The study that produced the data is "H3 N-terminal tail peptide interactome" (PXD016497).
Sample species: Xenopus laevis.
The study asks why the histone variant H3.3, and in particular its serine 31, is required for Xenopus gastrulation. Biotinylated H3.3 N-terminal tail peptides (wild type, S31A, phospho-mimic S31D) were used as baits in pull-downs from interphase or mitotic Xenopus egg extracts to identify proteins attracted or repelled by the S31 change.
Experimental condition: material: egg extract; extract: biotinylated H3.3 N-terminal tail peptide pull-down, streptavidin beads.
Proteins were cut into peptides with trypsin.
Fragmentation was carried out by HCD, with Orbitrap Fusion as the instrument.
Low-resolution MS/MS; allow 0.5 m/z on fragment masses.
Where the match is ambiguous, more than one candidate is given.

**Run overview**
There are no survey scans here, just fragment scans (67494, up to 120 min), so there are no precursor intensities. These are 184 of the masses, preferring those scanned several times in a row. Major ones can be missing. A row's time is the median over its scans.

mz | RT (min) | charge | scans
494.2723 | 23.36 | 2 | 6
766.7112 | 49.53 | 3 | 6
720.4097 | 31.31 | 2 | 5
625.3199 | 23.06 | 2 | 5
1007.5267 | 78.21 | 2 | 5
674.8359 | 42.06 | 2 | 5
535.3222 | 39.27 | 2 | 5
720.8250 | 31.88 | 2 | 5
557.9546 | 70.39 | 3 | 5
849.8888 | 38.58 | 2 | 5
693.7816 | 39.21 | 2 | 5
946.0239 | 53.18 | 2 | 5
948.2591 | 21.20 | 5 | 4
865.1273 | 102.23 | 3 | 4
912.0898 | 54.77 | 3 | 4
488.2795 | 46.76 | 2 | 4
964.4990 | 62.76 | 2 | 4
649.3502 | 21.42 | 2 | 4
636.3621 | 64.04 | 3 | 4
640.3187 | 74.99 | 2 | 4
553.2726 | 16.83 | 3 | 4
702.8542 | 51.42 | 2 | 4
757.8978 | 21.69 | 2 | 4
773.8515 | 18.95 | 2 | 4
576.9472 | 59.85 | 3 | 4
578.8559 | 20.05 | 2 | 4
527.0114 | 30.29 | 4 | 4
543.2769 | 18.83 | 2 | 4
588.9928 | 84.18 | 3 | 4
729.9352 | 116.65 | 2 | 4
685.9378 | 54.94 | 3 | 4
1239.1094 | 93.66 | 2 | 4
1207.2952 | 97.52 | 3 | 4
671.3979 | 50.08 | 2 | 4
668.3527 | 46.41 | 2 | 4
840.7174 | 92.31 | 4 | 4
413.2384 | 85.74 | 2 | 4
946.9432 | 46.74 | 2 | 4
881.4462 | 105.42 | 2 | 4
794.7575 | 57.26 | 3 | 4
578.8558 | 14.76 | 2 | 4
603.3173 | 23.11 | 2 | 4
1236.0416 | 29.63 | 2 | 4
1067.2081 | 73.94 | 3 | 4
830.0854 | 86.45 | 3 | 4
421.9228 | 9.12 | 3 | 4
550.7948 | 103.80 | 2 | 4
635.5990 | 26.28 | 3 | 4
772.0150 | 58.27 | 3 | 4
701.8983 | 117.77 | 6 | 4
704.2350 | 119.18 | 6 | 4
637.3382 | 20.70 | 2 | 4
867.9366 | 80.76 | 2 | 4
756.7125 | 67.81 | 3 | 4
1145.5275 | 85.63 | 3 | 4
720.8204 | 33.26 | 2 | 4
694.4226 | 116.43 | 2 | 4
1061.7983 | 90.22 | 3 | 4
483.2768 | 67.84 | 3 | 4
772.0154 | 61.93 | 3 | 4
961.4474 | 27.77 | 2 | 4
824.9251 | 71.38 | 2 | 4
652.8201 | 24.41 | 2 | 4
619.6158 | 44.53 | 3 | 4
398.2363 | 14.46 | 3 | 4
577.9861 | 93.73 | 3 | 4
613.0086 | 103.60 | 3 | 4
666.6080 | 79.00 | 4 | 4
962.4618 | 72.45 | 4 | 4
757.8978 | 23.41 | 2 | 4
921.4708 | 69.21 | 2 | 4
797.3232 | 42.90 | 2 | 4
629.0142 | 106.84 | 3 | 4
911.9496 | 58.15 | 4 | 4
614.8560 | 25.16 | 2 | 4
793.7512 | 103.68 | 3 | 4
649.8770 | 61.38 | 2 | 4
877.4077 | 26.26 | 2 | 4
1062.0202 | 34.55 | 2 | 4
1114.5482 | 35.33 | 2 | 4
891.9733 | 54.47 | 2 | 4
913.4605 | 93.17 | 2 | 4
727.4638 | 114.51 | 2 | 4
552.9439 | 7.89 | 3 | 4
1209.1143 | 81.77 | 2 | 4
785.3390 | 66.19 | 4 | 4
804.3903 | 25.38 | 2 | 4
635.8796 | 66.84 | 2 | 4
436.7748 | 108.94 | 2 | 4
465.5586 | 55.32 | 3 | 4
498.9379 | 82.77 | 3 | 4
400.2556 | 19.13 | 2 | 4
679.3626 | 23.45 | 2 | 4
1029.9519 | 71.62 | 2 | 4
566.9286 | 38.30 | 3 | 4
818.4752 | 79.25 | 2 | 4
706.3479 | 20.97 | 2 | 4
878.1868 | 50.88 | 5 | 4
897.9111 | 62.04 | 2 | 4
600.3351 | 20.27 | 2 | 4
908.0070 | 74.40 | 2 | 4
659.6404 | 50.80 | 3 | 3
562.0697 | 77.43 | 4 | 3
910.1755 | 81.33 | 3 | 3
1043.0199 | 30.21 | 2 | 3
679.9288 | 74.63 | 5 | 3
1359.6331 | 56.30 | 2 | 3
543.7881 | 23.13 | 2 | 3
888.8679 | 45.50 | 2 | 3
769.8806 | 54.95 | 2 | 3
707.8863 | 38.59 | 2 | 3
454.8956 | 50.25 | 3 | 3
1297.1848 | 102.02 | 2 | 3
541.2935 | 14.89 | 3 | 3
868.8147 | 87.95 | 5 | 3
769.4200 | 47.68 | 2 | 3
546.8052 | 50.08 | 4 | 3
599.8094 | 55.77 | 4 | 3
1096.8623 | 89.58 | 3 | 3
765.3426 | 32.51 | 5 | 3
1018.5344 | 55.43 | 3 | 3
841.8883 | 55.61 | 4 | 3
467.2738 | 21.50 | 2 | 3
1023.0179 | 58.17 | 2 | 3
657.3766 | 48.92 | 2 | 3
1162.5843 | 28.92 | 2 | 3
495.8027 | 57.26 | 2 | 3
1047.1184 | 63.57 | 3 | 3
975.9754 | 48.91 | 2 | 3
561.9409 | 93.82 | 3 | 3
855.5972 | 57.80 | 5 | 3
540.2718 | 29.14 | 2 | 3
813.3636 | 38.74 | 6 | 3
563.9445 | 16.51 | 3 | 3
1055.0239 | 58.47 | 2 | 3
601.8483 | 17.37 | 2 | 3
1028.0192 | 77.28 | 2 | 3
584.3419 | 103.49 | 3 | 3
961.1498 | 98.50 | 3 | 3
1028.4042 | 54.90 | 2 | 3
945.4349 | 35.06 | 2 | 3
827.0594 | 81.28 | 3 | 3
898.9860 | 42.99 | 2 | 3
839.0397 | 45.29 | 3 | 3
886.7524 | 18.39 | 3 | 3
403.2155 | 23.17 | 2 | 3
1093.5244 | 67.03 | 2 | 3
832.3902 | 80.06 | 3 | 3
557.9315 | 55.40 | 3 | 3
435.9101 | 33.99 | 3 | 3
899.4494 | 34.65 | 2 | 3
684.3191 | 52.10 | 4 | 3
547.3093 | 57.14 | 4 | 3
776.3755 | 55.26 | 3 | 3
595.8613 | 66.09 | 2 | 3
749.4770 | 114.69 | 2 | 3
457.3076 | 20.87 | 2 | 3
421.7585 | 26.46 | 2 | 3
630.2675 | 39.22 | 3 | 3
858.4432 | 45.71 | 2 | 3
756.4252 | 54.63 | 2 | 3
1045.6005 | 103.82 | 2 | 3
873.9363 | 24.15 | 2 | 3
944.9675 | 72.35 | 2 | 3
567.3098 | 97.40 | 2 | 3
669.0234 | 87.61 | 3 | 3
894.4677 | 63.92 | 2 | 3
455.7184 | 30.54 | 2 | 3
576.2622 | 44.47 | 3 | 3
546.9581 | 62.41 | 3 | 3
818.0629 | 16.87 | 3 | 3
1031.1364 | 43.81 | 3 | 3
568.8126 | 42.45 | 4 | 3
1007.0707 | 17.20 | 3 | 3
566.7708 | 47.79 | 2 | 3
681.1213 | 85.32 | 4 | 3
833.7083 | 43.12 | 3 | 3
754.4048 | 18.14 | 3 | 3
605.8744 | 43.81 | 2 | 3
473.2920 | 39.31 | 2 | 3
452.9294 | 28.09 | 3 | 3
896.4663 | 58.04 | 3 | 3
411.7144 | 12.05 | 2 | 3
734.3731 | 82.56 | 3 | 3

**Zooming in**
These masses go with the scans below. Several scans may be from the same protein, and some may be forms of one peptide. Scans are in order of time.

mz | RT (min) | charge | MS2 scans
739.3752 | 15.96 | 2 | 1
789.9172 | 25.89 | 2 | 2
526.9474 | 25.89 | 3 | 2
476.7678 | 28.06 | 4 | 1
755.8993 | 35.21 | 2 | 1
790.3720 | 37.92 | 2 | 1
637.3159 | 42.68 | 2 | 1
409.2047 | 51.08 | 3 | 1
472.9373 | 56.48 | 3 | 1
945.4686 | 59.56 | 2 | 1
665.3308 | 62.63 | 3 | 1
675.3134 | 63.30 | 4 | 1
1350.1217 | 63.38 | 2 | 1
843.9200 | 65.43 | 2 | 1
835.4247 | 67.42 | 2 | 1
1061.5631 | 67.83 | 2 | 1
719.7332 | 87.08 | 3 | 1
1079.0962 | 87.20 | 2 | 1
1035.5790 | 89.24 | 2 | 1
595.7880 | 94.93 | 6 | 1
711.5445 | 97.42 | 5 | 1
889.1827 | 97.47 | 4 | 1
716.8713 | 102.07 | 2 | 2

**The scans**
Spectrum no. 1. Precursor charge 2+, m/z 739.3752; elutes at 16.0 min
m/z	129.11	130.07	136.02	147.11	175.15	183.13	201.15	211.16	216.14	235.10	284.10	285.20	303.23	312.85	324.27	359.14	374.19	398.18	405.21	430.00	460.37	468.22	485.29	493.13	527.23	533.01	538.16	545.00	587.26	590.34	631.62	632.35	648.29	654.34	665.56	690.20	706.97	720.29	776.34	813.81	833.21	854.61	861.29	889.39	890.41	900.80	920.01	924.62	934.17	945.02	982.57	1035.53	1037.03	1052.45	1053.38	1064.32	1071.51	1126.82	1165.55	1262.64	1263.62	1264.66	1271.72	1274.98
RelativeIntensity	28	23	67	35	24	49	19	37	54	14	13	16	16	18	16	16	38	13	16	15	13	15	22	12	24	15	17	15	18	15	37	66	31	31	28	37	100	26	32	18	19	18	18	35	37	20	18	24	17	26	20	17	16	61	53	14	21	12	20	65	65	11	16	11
Suggested sequence: SQPIYIQYSNHK
Posterior probability: 99%
From: a variant or close relative of Polypyrimidine tract-binding protein 1 (ptbp1.S, A0A8J0TSL9)
Assigned peaks: 147.11 y1 +K; 284.10 y2 +H; 398.18 y3 +N; 485.29 y4 +S; 648.29 y5 +Y; 776.34 y6 +Q; 889.39 y7 +I; 1052.45 y8 +Y; 1165.55 y9 +I; 1262.64 y10 +P; 216.14 b2 +SQ; 129.11 y1-H2O; 468.22 y4-NH3; 285.20 a3; 136.02 immonium Y

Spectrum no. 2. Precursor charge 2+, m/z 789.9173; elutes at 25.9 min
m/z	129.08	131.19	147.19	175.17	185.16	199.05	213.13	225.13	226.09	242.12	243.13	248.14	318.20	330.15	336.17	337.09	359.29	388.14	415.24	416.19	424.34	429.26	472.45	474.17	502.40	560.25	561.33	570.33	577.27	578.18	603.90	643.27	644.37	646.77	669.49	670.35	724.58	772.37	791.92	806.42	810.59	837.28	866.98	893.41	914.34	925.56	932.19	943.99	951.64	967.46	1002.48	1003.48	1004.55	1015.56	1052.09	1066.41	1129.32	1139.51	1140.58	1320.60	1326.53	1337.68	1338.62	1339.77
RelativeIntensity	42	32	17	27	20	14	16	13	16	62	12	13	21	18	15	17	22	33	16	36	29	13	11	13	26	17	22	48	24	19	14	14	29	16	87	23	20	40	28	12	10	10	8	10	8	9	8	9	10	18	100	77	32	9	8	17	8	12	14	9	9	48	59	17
Suggested sequence: LQPTHPVYNIGPDK
Posterior probability: 99%
From: Protein farnesyltransferase subunit beta (XELAEV_18041057mg, A0A974H4Q4)
Assigned peaks: 147.19 y1 +K; 359.29 y3 +PD; 416.19 y4 +G; 643.27 y6 +NI; 806.42 y7 +Y; 1002.48 y9 +PV; 1139.51 y10 +H; 570.33 y10++; 1337.68 y12 +PT; 669.49 y12++; 242.12 b2 +LQ; 577.27 b5 +PTH; 129.08 y1-H2O; 1320.60 y12-NH3; 225.13 b2-NH3; 560.25 b5-NH3; 1003.48 y9 13C

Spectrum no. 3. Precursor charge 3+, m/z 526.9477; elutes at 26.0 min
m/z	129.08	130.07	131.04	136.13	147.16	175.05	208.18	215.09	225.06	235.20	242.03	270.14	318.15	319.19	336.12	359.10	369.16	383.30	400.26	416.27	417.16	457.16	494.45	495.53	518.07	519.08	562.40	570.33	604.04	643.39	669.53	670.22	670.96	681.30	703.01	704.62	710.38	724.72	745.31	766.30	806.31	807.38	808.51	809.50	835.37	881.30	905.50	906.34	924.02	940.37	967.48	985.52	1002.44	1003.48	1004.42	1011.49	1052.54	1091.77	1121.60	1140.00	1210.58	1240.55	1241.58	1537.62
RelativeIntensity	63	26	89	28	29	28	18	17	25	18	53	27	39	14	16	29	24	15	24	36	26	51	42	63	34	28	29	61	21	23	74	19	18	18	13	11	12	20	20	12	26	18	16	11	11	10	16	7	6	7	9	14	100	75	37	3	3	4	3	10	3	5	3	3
Same neutral mass as scan 2, at another charge and at about the same time. Shared peaks include that scan's y1, y3, y4, y6, y7, y9, y10++ and y12++.
Suggested sequence: LQPTHPVYNIGPDK
Posterior probability: 99%
From: Protein farnesyltransferase subunit beta (XELAEV_18041057mg, A0A974H4Q4)
Assigned peaks: 147.16 y1 +K; 359.10 y3 +PD; 416.27 y4 +G; 643.39 y6 +NI; 806.31 y7 +Y; 905.50 y8 +V; 1002.44 y9 +P; 570.33 y10++ +H; 1240.55 y11 +T; 669.53 y12++ +P; 242.03 b2 +LQ; 129.08 y1-H2O; 1121.60 y10-H2O; 225.06 b2-NH3; 136.13 immonium Y; 906.34 y8 13C; 1003.48 y9 13C; 1241.58 y11 13C

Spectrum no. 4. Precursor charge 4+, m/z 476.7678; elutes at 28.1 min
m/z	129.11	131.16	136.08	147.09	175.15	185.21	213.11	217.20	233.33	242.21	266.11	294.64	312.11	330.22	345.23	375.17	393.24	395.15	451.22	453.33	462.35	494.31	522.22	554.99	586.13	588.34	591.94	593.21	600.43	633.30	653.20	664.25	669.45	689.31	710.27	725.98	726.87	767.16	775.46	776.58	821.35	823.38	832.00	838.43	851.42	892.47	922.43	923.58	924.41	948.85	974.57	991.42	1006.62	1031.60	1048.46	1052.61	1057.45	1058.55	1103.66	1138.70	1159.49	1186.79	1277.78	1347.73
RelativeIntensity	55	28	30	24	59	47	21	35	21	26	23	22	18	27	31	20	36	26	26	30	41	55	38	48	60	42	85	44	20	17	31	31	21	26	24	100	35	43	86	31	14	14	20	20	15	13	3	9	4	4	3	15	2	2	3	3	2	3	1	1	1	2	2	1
Suggested sequence: IQLVLEREPHTHYLR
Posterior probability: 99%
From: Protein farnesyltransferase subunit beta (XELAEV_18041057mg, A0A974H4Q4)
Assigned peaks: 175.15 y1 +R; 451.22 y3 +YL; 588.34 y4 +H; 294.64 y4++; 689.31 y5 +T; 345.23 y5++; 923.58 y7 +PH; 462.35 y7++; 1052.61 y8 +E; 669.45 y10++ +ER; 725.98 y11++ +L; 775.46 y12++ +V; 832.00 y13++ +L; 554.99 y13+++; 242.21 b2 +IQ; 136.08 immonium Y; 924.41 y7 13C

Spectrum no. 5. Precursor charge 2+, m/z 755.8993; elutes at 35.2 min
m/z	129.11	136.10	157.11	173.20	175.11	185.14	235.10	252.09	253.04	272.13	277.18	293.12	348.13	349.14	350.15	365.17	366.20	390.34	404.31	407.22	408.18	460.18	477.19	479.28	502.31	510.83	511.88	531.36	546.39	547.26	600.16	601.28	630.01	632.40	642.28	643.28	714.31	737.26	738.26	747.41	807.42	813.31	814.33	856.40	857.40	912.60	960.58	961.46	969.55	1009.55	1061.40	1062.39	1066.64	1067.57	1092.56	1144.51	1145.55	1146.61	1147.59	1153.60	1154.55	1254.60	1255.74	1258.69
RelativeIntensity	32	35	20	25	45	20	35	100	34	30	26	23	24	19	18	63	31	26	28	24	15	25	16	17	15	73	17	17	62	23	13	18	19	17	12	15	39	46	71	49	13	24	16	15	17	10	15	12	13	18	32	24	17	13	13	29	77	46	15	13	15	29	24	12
Suggested sequence: QQTSGPVVLAEEPR
Posterior probability: 99%
From: AH domain-containing protein (arfip1.L, A0A974DYQ9)
Assigned peaks: 175.11 y1 +R; 272.13 y2 +P; 601.28 y5 +AEE; 714.31 y6 +L; 813.31 y7 +V; 407.22 y7++; 912.60 y8 +V; 1009.55 y9 +P; 1066.64 y10 +G; 1153.60 y11 +S; 1254.60 y12 +T; 502.31 b5; 157.11 y1-H2O; 1092.56 b11-H2O; 814.33 y7 13C; 1067.57 y10 13C; 1255.74 y12 13C

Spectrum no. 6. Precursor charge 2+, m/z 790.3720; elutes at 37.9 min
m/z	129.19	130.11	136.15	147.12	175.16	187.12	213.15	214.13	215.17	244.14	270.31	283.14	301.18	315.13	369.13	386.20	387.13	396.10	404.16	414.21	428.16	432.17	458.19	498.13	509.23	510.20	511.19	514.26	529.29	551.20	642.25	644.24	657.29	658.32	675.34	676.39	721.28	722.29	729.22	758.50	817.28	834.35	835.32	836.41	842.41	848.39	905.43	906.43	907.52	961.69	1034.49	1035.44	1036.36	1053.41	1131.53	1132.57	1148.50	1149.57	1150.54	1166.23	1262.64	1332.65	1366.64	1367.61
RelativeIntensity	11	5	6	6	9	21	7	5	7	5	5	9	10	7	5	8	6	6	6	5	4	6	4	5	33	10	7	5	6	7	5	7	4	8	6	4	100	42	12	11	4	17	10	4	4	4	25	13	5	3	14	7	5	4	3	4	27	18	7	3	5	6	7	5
Suggested sequence: SGSSLNEAIPDGYNR
Posterior probability: 99%
From: Protein ELYS (ahctf1, Q5U249)
Assigned peaks: 175.16 y1 +R; 509.23 y4 +GYN; 721.28 y6 +PD; 834.35 y7 +I; 905.43 y8 +A; 1034.49 y9 +E; 1148.50 y10 +N; 432.17 b5; 675.34 b7 +NE; 817.28 y7-NH3; 1131.53 y10-NH3; 301.18 b4-H2O; 414.21 b5-H2O; 529.29 b6-NH3; 657.29 b7-H2O; 658.32 b7-NH3; 729.22 b8-NH3; 842.41 b9-NH3; 1053.41 b11-H2O; 404.16 a5; 136.15 immonium Y; 510.20 y4 13C; 722.29 y6 13C; 835.32 y7 13C; 906.43 y8 13C; 1035.44 y9 13C; 1149.57 y10 13C

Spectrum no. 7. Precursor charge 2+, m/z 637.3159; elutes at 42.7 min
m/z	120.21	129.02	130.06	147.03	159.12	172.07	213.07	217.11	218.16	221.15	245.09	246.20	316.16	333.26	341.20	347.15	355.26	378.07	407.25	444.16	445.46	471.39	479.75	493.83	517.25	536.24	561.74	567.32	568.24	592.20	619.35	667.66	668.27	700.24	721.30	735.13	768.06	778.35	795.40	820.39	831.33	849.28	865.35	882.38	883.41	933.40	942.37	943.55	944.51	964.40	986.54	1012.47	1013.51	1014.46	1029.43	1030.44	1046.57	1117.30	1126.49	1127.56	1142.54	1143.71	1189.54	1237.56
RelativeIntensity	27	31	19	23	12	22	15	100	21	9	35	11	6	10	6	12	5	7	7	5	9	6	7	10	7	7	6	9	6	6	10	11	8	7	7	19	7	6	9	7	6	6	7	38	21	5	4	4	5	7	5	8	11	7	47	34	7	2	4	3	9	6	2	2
Suggested sequence: MLFSNNGYTVK
Posterior probability: 99%
From: Polypyrimidine tract-binding protein 1 (ptbp1.S, A0A8J0TSL9)
Assigned peaks: 147.03 y1 +K; 347.15 y3 +TV; 567.32 y5 +GY; 341.20 y6++ +N; 795.40 y7 +N; 882.38 y8 +S; 1029.43 y9 +F; 1142.54 y10 +L; 245.09 b2 +ML; 129.02 y1-H2O; 778.35 y7-NH3; 865.35 y8-NH3; 1012.47 y9-NH3; 217.11 a2; 120.21 immonium F; 883.41 y8 13C; 1030.44 y9 13C; 1143.71 y10 13C

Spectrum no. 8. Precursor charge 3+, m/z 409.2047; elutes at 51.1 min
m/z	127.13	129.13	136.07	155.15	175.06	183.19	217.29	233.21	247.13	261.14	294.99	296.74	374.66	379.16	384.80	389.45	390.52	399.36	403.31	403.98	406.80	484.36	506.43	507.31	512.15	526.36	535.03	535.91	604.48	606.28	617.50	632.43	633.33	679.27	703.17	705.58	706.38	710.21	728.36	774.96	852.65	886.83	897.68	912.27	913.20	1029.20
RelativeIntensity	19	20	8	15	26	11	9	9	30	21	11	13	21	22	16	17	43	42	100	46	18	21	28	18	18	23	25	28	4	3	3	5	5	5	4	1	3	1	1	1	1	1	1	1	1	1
Suggested sequence: KYDINATNMR
Posterior probability: 50%
From: Ankyrin repeat and death domain-containing protein 1B isoform X1 (ankdd1b.S, A0A8J1M567), if the peptide is right
Assigned peaks: 175.06 y1 +R; 296.74 y5++; 706.38 y6 +N; 403.98 b7++; 526.36 b9++ +NM; 379.16 a3; 606.28 a5; 403.31 p-H2O+++; 136.07 immonium Y

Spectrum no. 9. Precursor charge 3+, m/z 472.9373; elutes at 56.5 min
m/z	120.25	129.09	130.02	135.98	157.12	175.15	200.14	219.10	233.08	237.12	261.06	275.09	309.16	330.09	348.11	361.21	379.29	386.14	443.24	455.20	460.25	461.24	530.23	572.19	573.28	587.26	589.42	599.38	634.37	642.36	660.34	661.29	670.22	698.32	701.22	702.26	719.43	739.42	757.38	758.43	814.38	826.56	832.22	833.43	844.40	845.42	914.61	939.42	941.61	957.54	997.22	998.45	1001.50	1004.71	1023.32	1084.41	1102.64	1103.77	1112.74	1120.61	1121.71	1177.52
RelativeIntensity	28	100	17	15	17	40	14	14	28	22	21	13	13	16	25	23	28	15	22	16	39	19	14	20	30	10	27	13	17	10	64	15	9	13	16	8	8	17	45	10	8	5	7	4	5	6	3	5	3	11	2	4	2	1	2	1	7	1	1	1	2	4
Suggested sequence: AKPYSLPSLVWR
Posterior probability: 99%
From: Protein ELYS (ahctf1, Q5U249)
Assigned peaks: 175.15 y1 +R; 361.21 y2 +W; 573.28 y4 +LV; 1120.61 y9; 200.14 b2 +AK; 844.40 b8; 157.12 y1-H2O; 1102.64 y9-H2O; 530.23 b5-NH3; 826.56 b8-H2O; 379.29 y6++ or b7++; 443.24 b4-NH3 or y3-NH3; 460.25 y3 or b4; 642.36 y5-H2O or b6-H2O; 660.34 y5 or b6; 739.42 b7-H2O or y6-H2O; 757.38 y6 or b7; 957.54 y8 or b9; 135.98 immonium Y; 1103.77 y9-H2O 13C

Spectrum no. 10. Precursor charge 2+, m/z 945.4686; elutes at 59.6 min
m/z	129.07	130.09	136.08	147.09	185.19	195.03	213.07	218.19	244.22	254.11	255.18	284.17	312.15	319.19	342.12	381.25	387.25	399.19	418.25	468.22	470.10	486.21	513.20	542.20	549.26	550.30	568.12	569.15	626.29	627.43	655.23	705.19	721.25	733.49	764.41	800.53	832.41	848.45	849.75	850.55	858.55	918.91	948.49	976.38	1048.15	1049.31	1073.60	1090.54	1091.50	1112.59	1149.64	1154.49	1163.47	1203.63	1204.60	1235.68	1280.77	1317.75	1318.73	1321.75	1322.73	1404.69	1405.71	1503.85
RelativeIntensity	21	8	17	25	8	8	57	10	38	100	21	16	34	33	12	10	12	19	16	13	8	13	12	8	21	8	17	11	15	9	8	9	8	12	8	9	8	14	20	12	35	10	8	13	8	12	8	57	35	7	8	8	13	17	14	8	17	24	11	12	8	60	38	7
Suggested sequence: SSPDVSNINQDALMVTAK
Posterior probability: 99%
From: Chromatin accessibility complex protein 1 (chrac1.S, A0A1L8FU25)
Assigned peaks: 218.19 y2 +AK; 319.19 y3 +T; 418.25 y4 +V; 549.26 y5 +M; 733.49 y7 +AL; 848.45 y8 +D; 976.38 y9 +Q; 1090.54 y10 +N; 1203.63 y11 +I; 1317.75 y12 +N; 1404.69 y13 +S; 1503.85 y14 +V; 858.55 y16++ +PD; 387.25 b4; 486.21 b5 +V; 129.07 y1-H2O; 1073.60 y10-NH3; 254.11 b3-H2O; 468.22 b5-H2O; 244.22 a3; 147.09 y1 or a2; 550.30 y5 13C; 1091.50 y10 13C; 1204.60 y11 13C; 1318.73 y12 13C; 1405.71 y13 13C

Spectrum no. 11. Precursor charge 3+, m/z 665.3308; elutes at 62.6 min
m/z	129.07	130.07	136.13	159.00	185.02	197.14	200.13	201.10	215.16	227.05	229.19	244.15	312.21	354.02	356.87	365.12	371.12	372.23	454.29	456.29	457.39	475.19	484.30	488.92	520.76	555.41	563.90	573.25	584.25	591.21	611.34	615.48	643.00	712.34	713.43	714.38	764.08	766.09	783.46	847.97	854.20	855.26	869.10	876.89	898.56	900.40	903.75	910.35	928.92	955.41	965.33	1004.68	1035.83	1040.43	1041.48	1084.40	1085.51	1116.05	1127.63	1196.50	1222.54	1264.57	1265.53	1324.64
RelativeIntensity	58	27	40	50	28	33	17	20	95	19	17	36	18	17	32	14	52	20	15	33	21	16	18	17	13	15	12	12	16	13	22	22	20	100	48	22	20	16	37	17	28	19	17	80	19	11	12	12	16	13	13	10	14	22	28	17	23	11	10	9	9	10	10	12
Suggested sequence: EISVLQCHGEADPMIPVR
Posterior probability: 99%
From: palmitoyl-protein hydrolase (lypla2.L, A0A1L8HFY0)
Assigned peaks: 371.12 y3 +PVR; 615.48 y5 +MI; 712.34 y6 +P; 356.87 y6++; 898.56 y8 +AD; 1084.40 y10 +GE; 611.34 y11++ +H; 1324.64 y12 +C; 783.46 y14++ +LQ; 876.89 y16++ +SV; 584.25 b11++; 475.19 b9-H2O++; 215.16 a2; 484.30 y4 or b9++; 910.35 b8 or b17++; 713.43 y6 13C

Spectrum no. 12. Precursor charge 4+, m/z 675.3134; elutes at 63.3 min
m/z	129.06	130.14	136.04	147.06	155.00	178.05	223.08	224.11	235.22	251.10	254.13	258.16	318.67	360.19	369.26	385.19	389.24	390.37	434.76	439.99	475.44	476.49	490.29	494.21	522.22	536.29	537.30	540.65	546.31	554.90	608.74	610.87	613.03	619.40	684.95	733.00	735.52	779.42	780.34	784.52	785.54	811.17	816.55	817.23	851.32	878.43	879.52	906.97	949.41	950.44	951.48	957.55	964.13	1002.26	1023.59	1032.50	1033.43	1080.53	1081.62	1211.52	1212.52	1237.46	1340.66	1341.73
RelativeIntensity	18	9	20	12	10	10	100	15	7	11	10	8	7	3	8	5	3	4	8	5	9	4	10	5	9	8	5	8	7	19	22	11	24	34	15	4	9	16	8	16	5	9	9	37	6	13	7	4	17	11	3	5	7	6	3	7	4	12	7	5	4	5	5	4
Suggested sequence: SYPGVMHNTNQEEMMAVKDFLEK
Posterior probability: 99%
From: palmitoyl-protein hydrolase (lypla2.L, A0A1L8HFY0)
Assigned peaks: 147.06 y1 +K; 389.24 y3 +LE; 536.29 y4 +F; 779.42 y6 +KD; 390.37 y6++; 878.43 y7 +V; 949.41 y8 +A; 475.44 y8++; 1080.53 y9 +M; 540.65 y9++; 1340.66 y11 +EM; 906.97 y15++; 964.13 y16++ +N; 1032.50 y17++ +H; 784.52 y20+++ +GVM; 251.10 b2 +SY; 494.21 b9++; 129.06 y1-H2O; 258.16 y2-H2O; 1023.59 y17-H2O++; 223.08 a2; 735.52 y12++ or b13-H2O++; 136.04 immonium Y; 780.34 y6 13C; 879.52 y7 13C; 950.44 y8 13C; 1081.62 y9 13C; 1341.73 y11 13C

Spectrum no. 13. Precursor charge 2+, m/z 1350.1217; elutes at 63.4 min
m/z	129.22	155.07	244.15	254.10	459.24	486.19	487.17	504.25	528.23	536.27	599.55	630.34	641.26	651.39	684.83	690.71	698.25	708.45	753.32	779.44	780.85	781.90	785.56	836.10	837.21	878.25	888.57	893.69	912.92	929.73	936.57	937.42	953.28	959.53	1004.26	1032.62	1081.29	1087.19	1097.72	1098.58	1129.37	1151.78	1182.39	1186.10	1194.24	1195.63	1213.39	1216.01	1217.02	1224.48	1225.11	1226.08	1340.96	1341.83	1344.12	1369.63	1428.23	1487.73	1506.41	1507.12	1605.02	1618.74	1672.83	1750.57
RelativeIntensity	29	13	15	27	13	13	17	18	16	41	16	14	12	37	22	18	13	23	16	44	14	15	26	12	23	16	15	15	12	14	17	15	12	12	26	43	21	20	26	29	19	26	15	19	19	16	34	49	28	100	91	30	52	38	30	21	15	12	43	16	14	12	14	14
Suggested sequence: SYPGVMHNTNQEEMMAVKDFLEK via the M+1 peak
Posterior probability: 90%
From: palmitoyl-protein hydrolase (lypla2.L, A0A1L8HFY0)
Assigned peaks: 536.27 y4; 651.39 y5 +D; 779.44 y6 +K; 1032.62 y17++; 1224.48 y21++; 504.25 b5; 1487.73 b13; 1618.74 b14 +M; 129.22 y1-H2O; 486.19 b5-H2O; 959.53 a9; 1340.96 p-H2O++

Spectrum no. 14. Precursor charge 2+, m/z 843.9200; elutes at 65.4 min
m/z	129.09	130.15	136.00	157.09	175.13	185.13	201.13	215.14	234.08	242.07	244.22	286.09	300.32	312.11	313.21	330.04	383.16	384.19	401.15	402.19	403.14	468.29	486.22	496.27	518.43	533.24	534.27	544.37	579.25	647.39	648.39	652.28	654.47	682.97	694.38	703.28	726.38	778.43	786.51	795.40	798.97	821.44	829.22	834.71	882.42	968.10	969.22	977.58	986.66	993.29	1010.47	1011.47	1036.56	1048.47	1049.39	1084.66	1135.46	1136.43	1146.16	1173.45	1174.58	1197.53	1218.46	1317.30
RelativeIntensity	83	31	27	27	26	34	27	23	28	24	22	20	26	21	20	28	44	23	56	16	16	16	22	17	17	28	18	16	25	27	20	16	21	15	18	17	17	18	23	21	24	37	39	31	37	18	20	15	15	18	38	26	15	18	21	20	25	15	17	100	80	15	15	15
Suggested sequence: AIDTIYQSTDFSGIR
Posterior probability: 99%
From: Disintegrin and metalloproteinase domain-containing protein 10 (adam10, Q8JIY1)
Assigned peaks: 175.13 y1 +R; 579.25 y5; 694.38 y6 +D; 795.40 y7 +T; 882.42 y8 +S; 1010.47 y9 +Q; 1173.45 y10 +Y; 185.13 b2 +AI; 401.15 b4 +DT; 383.16 b4-H2O; 496.27 b5-H2O; 486.22 a5; 157.09 a2 or y1-H2O; 834.71 p-H2O++; 136.00 immonium Y; 402.19 b4 13C; 1011.47 y9 13C; 1174.58 y10 13C

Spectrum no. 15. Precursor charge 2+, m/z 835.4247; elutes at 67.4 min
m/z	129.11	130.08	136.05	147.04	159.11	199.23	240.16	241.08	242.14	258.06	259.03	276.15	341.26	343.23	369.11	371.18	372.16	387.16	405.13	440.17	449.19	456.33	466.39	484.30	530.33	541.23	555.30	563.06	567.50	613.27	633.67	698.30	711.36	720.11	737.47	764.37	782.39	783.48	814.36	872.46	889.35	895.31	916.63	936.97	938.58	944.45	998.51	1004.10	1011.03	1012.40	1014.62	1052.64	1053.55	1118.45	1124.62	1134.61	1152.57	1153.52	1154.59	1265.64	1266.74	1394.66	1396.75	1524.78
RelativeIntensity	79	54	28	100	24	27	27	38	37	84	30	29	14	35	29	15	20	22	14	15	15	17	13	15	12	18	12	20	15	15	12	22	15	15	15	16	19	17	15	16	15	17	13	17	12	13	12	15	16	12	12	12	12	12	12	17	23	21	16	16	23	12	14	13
Suggested sequence: LKTPGVDAPSWLEEQ
Posterior probability: 99%
From: AH domain-containing protein (arfip1.L, A0A974DYQ9)
Assigned peaks: 147.04 y1 +Q; 276.15 y2 +E; 405.13 y3 +E; 343.23 b3 +LKT; 440.17 b4 +P; 711.36 b7 +GVD; 782.39 b8 +A; 1152.57 b11 +PSW; 1265.64 b12 +L; 1394.66 b13 +E; 129.11 y1-H2O; 258.06 y2-H2O; 387.16 y3-H2O; 764.37 b8-H2O; 1134.61 b11-H2O; 1124.62 a11; 159.11 immonium W; 1153.52 b11 13C

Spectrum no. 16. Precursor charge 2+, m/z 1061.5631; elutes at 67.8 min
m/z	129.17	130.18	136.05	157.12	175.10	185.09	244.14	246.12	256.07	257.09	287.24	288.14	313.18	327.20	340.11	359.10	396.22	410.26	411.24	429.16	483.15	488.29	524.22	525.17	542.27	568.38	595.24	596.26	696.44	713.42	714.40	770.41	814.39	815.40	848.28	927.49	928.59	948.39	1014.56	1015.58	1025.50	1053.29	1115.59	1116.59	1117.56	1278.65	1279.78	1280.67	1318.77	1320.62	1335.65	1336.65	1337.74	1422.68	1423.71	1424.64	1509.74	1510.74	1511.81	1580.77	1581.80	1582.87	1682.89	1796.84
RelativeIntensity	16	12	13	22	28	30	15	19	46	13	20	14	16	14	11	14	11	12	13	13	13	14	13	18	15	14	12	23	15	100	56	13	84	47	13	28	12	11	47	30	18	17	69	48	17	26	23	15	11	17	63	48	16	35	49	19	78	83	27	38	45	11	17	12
Suggested sequence: ALAANTASSGYTSITPQSILR
Posterior probability: 99%
From: Protein ELYS (ahctf1, Q5U249)
Assigned peaks: 175.10 y1 +R; 288.14 y2 +L; 488.29 y4 +SI; 713.42 y6 +PQ; 814.39 y7 +T; 927.49 y8 +I; 1014.56 y9 +S; 1115.59 y10 +T; 1278.65 y11 +Y; 1335.65 y12 +G; 1422.68 y13 +S; 1509.74 y14 +S; 1580.77 y15 +A; 185.09 b2 +AL; 256.07 b3 +A; 327.20 b4 +A; 542.27 b6 +NT; 696.44 y6-NH3; 524.22 b6-H2O; 525.17 b6-NH3; 595.24 b7-H2O; 596.26 b7-NH3; 770.41 b9-NH3; 157.12 a2; 136.05 immonium Y; 714.40 y6 13C; 815.40 y7 13C; 928.59 y8 13C; 1015.58 y9 13C; 1116.59 y10 13C; 1279.78 y11 13C; 1336.65 y12 13C; 1510.74 y14 13C; 1581.80 y15 13C

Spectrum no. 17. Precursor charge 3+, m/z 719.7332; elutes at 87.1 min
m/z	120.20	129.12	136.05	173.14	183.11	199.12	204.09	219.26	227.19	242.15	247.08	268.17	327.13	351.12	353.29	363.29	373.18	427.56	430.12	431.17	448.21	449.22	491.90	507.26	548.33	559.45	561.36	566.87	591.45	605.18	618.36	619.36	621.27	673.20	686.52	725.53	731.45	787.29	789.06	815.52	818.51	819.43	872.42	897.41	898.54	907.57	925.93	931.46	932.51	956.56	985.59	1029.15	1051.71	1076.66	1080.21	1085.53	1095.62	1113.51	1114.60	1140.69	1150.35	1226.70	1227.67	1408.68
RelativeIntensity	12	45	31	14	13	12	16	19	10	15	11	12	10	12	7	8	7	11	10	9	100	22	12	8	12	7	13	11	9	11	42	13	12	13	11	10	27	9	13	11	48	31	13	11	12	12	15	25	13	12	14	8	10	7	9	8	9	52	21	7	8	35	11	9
Suggested sequence: KIPNDVTESEIISLGLPFGK
Posterior probability: 99%
From: a variant or close relative of Polypyrimidine tract-binding protein 1 (ptbp1.S, A0A8J0TSL9)
Assigned peaks: 204.09 y2 +GK; 351.12 y3 +F; 448.21 y4 +P; 561.36 y5 +L; 618.36 y6 +G; 731.45 y7 +L; 818.51 y8 +S; 931.46 y9 +I; 242.15 b2 +KI; 227.19 b4++ +PN; 897.41 b8; 1113.51 b10 +SE; 1226.70 b11 +I; 129.12 y1-H2O; 686.52 y13-H2O++; 548.33 b10-H2O++; 1408.68 b13-H2O; 120.20 immonium F; 619.36 y6 13C; 819.43 y8 13C; 932.51 y9 13C; 1114.60 b10 13C; 1227.67 b11 13C

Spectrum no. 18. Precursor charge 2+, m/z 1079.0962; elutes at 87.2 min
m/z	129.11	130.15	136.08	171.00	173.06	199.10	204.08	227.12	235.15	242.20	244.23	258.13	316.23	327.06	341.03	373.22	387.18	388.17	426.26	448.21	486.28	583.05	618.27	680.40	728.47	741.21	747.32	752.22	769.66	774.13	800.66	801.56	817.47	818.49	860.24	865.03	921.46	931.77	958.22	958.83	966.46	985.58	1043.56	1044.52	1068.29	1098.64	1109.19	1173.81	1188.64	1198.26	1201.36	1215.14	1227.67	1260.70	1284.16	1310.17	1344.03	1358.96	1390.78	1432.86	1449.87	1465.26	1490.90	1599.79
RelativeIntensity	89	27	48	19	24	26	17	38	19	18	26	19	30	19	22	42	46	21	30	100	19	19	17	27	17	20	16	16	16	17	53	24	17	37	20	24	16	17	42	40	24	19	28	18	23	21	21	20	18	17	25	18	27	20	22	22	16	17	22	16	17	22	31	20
The same neutral mass as scan 17, in a different charge state and at about the same time. Shared peaks include that scan's b2, y2, y4, y6, y8 and y9.
Suggested sequence: KIPNDVTESEIISLGLPFGK
Posterior probability: 99%
From: a variant or close relative of Polypyrimidine tract-binding protein 1 (ptbp1.S, A0A8J0TSL9)
Assigned peaks: 204.08 y2 +GK; 448.21 y4 +PF; 618.27 y6 +GL; 818.49 y8 +SL; 931.77 y9 +I; 1173.81 y11 +EI; 1260.70 y12 +S; 1490.90 y14 +TE; 958.83 y18++; 242.20 b2 +KI; 129.11 y1-H2O; 966.46 b9-H2O

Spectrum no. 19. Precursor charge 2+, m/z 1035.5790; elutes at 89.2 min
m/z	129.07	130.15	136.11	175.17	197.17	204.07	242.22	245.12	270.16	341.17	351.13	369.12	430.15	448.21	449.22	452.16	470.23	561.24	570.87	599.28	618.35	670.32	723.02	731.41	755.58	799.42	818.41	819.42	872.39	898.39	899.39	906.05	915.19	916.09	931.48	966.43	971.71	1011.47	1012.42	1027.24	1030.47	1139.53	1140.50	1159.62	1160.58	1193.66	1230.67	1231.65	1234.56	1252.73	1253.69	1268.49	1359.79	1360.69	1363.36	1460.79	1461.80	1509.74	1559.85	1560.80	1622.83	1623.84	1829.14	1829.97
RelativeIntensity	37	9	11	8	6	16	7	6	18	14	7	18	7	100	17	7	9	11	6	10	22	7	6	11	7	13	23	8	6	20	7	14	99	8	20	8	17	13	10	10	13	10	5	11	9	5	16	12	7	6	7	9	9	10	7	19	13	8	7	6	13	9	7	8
Suggested sequence: KLPGDVTEAEVISLGLPFGK
Posterior probability: 99%
From: Polypyrimidine tract-binding protein 1 (ptbp1.S, A0A8J0TSL9)
Assigned peaks: 204.07 y2 +GK; 351.13 y3 +F; 448.21 y4 +P; 561.24 y5 +L; 618.35 y6 +G; 731.41 y7 +L; 818.41 y8 +S; 931.48 y9 +I; 1030.47 y10 +V; 1159.62 y11 +E; 1230.67 y12 +A; 1359.79 y13 +E; 1460.79 y14 +T; 1559.85 y15 +V; 915.19 y18++ +PGD; 971.71 y19++ +L; 242.22 b2 +KL; 1139.53 b11; 1252.73 b12 +I; 670.32 b13++ +S; 1509.74 b15 +LG; 755.58 b15++; 1622.83 b16 +L; 129.07 y1-H2O; 430.15 y4-H2O; 906.05 y18-H2O++; 1234.56 b12-H2O; 449.22 y4 13C; 819.42 y8 13C; 1140.50 b11 13C; 1160.58 y11 13C; 1231.65 y12 13C; 1360.69 y13 13C; 1461.80 y14 13C; 1560.80 y15 13C; 1623.84 b16 13C

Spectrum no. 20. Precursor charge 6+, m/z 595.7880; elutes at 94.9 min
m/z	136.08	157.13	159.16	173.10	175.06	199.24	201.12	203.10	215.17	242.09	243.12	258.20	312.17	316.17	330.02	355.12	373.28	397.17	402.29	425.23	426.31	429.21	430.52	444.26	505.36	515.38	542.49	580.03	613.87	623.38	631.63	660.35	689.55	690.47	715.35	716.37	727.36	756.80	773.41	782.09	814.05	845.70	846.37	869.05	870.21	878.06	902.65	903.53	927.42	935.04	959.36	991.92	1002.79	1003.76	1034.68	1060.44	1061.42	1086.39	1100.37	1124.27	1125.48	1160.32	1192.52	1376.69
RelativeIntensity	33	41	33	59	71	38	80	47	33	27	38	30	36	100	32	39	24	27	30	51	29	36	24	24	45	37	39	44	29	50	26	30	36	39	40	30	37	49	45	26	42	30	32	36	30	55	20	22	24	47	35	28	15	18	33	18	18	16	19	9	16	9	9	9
Suggested sequence: MALIQMGSVEEAIESLIELHNHDM[+15.9949]GENHHLR
Posterior probability: 98%
From: Polypyrimidine tract-binding protein 1 (ptbp1.S, A0A8J0TSL9)
Assigned peaks: 175.06 y1 +R; 425.23 y3 +HL; 505.36 y8++; 756.80 y12++; 878.06 y14++ +EL; 623.38 y15+++ +I; 1034.68 y17++ +SL; 203.10 b2 +MA; 316.17 b3 +L; 429.21 b4 +I; 373.28 b7++ +QMG; 1060.44 b10 +SVE; 1003.76 b27+++; 157.13 y1-H2O; 727.36 b7-H2O; 660.35 a6; 903.53 b24+++ or a9

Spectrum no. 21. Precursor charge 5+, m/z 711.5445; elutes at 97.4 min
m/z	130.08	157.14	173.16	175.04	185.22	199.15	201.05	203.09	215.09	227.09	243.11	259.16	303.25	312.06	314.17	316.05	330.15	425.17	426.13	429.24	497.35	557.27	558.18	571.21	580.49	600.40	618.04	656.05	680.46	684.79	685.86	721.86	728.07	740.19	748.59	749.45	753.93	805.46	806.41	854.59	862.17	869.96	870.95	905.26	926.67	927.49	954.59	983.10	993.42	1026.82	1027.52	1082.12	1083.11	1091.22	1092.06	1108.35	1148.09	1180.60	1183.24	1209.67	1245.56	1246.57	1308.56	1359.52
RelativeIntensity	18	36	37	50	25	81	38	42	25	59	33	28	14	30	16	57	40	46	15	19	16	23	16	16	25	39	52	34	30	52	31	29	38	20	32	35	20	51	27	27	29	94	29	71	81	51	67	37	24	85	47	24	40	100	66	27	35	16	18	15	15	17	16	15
Relative to scan 20, this peptide measures about 16.00 Da lighter. The peaks in common include that scan's b2, b3, b4, y1 and y3. Moved by the same mass, divided by the ion's charge: scan 20's y8++ to 497.35, y14++ to 869.96, y15+++ to 618.04, y17++ to 1026.82.
Suggested sequence: MALIQMGSVEEAIESLIELHNHDMGENHHLR
Posterior probability: 99%
From: Polypyrimidine tract-binding protein 1 (ptbp1.S, A0A8J0TSL9)
Assigned peaks: 175.04 y1 +R; 425.17 y3 +HL; 805.46 y6 +ENH; 862.17 y7 +G; 993.42 y8 +M; 497.35 y8++; 1108.35 y9 +D; 1245.56 y10 +H; 1359.52 y11 +N; 680.46 y11++; 869.96 y14++ +ELH; 926.67 y15++ +I; 618.04 y15+++; 983.10 y16++ +L; 1026.82 y17++ +S; 684.79 y17+++; 1091.22 y18++ +E; 1183.24 y20++ +AI; 203.09 b2 +MA; 316.05 b3 +L; 429.24 b4 +I; 215.09 b4++; 557.27 b5 +Q; 854.59 b23+++; 157.14 y1-H2O; 1082.12 y18-H2O++; 426.13 y3 13C; 806.41 y6 13C

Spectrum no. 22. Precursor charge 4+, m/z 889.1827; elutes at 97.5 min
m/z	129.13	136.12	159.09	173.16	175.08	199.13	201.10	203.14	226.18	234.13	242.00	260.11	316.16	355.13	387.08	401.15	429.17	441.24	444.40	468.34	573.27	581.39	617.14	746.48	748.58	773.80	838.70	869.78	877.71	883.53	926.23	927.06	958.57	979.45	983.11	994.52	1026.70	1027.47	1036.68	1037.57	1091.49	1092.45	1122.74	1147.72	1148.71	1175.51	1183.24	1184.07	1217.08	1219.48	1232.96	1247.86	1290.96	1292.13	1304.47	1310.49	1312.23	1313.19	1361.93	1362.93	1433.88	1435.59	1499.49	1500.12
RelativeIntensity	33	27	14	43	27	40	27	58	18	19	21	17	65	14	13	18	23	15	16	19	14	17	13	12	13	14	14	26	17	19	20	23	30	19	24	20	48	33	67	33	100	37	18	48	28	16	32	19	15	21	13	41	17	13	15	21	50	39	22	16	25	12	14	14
Same neutral mass as scan 21, in a different charge state and at about the same time. The peaks in common include that scan's b2, b3, b4, y1, y16++, y17++, y18++ and y20++.
Suggested sequence: MALIQMGSVEEAIESLIELHNHDMGENHHLR
Posterior probability: 99%
From: Polypyrimidine tract-binding protein 1 (ptbp1.S, A0A8J0TSL9)
Assigned peaks: 175.08 y1 +R; 983.11 y16++; 1026.70 y17++ +S; 1091.49 y18++ +E; 1147.72 y19++ +I; 1183.24 y20++ +A; 1247.86 y21++ +E; 1312.23 y22++ +E; 1361.93 y23++ +V; 1433.88 y25++ +GS; 1499.49 y26++ +M; 203.14 b2 +MA; 316.16 b3 +L; 429.17 b4 +I

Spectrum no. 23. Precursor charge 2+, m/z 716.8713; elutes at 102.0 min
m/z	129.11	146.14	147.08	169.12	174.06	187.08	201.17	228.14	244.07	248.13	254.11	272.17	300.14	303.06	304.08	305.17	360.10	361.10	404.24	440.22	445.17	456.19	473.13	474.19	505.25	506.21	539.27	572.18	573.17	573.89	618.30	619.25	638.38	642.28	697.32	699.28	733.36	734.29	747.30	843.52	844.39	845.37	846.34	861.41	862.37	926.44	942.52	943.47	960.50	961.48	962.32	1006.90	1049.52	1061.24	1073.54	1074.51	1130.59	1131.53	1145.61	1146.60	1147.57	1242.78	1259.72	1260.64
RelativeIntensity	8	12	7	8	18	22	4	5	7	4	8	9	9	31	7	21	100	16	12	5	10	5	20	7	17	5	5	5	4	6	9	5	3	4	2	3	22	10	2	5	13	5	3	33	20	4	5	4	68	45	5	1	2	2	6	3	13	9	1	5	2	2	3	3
Suggested sequence: [+42.0106]-MEGIVQDITVGTK
Posterior probability: 99%
From: Polypyrimidine tract-binding protein 1 (ptbp1.S, A0A8J0TSL9)
Assigned peaks: 147.08 y1 +K; 248.13 y2 +T; 305.17 y3 +G; 404.24 y4 +V; 505.25 y5 +T; 618.30 y6 +I; 733.36 y7 +D; 861.41 y8 +Q; 960.50 y9 +V; 1073.54 y10 +I; 1130.59 y11 +G; 1259.72 y12 +E; 174.06 b1 +[+42.0106]-M; 303.06 b2 +E; 360.10 b3 +G; 473.13 b4 +I; 572.18 b5 +V; 129.11 y1-H2O; 843.52 y8-H2O; 844.39 y8-NH3; 942.52 y9-H2O; 456.19 b4-NH3; 146.14 a1; 445.17 a4; 361.10 b3 13C; 474.19 b4 13C; 506.21 y5 13C; 734.29 y7 13C; 845.37 y8-NH3 13C; 862.37 y8 13C; 961.48 y9 13C; 1074.51 y10 13C; 1131.53 y11 13C

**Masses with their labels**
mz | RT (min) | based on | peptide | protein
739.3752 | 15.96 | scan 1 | SQPIYIQYSNHK | a variant or close relative of ptbp1.S
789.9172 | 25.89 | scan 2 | LQPTHPVYNIGPDK | Protein farnesyltransferase subunit beta (A0A974H4Q4)
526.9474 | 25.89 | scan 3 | LQPTHPVYNIGPDK | Protein farnesyltransferase subunit beta (A0A974H4Q4)
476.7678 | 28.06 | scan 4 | IQLVLEREPHTHYLR | Protein farnesyltransferase subunit beta (A0A974H4Q4)
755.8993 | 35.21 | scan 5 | QQTSGPVVLAEEPR | arfip1.L
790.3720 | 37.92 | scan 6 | SGSSLNEAIPDGYNR | ahctf1
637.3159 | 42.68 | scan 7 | MLFSNNGYTVK | ptbp1.S
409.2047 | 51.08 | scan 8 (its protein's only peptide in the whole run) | KYDINATNMR (uncertain) | ankdd1b.S, if the peptide is right (rests on one peptide)
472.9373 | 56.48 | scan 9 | AKPYSLPSLVWR | ahctf1
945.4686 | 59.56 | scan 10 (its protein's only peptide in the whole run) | SSPDVSNINQDALMVTAK | chrac1.S (rests on one peptide)
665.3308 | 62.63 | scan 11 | EISVLQCHGEADPMIPVR | lypla2.L
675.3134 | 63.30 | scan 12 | SYPGVMHNTNQEEMMAVKDFLEK | lypla2.L
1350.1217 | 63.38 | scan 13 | SYPGVMHNTNQEEMMAVKDFLEK via the M+1 peak | lypla2.L
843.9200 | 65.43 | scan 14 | AIDTIYQSTDFSGIR | adam10
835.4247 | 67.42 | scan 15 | LKTPGVDAPSWLEEQ | arfip1.L
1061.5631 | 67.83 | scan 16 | ALAANTASSGYTSITPQSILR | ahctf1
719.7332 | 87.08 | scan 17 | KIPNDVTESEIISLGLPFGK | a variant or close relative of ptbp1.S
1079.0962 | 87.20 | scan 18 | KIPNDVTESEIISLGLPFGK | a variant or close relative of ptbp1.S
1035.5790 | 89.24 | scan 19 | KLPGDVTEAEVISLGLPFGK | ptbp1.S
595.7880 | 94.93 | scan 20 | MALIQMGSVEEAIESLIELHNHDM[+15.9949]GENHHLR | ptbp1.S
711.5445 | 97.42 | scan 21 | MALIQMGSVEEAIESLIELHNHDMGENHHLR | ptbp1.S
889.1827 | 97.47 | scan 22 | MALIQMGSVEEAIESLIELHNHDMGENHHLR | ptbp1.S
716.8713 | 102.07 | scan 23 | [+42.0106]-MEGIVQDITVGTK | ptbp1.S

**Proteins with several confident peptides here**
- Scans 1, 7, 17, 18, 19, 20, 21, 22 and 23: 6 peptides of Polypyrimidine tract-binding protein 1 (ptbp1.S, A0A8J0TSL9) or of its close relatives.
- Scans 2, 3 and 4: 2 peptides of Protein farnesyltransferase subunit beta (XELAEV_18041057mg, A0A974H4Q4). These scans cover residues 54-68 and 379-392 of its 414 residues.
- Scans 5 and 15: 2 peptides of AH domain-containing protein (arfip1.L, A0A974DYQ9). These scans cover residues 128-141 and 382-396 of its 396 residues.
- Scans 6, 9 and 16: 3 peptides of Protein ELYS (ahctf1, Q5U249). These scans cover residues 504-518, 1013-1024 and 1181-1201 of its 2408 residues.
- Scans 11, 12 and 13: 2 peptides of palmitoyl-protein hydrolase (lypla2.L, A0A1L8HFY0). These scans cover residues 165-182 and 204-226 of its 231 residues.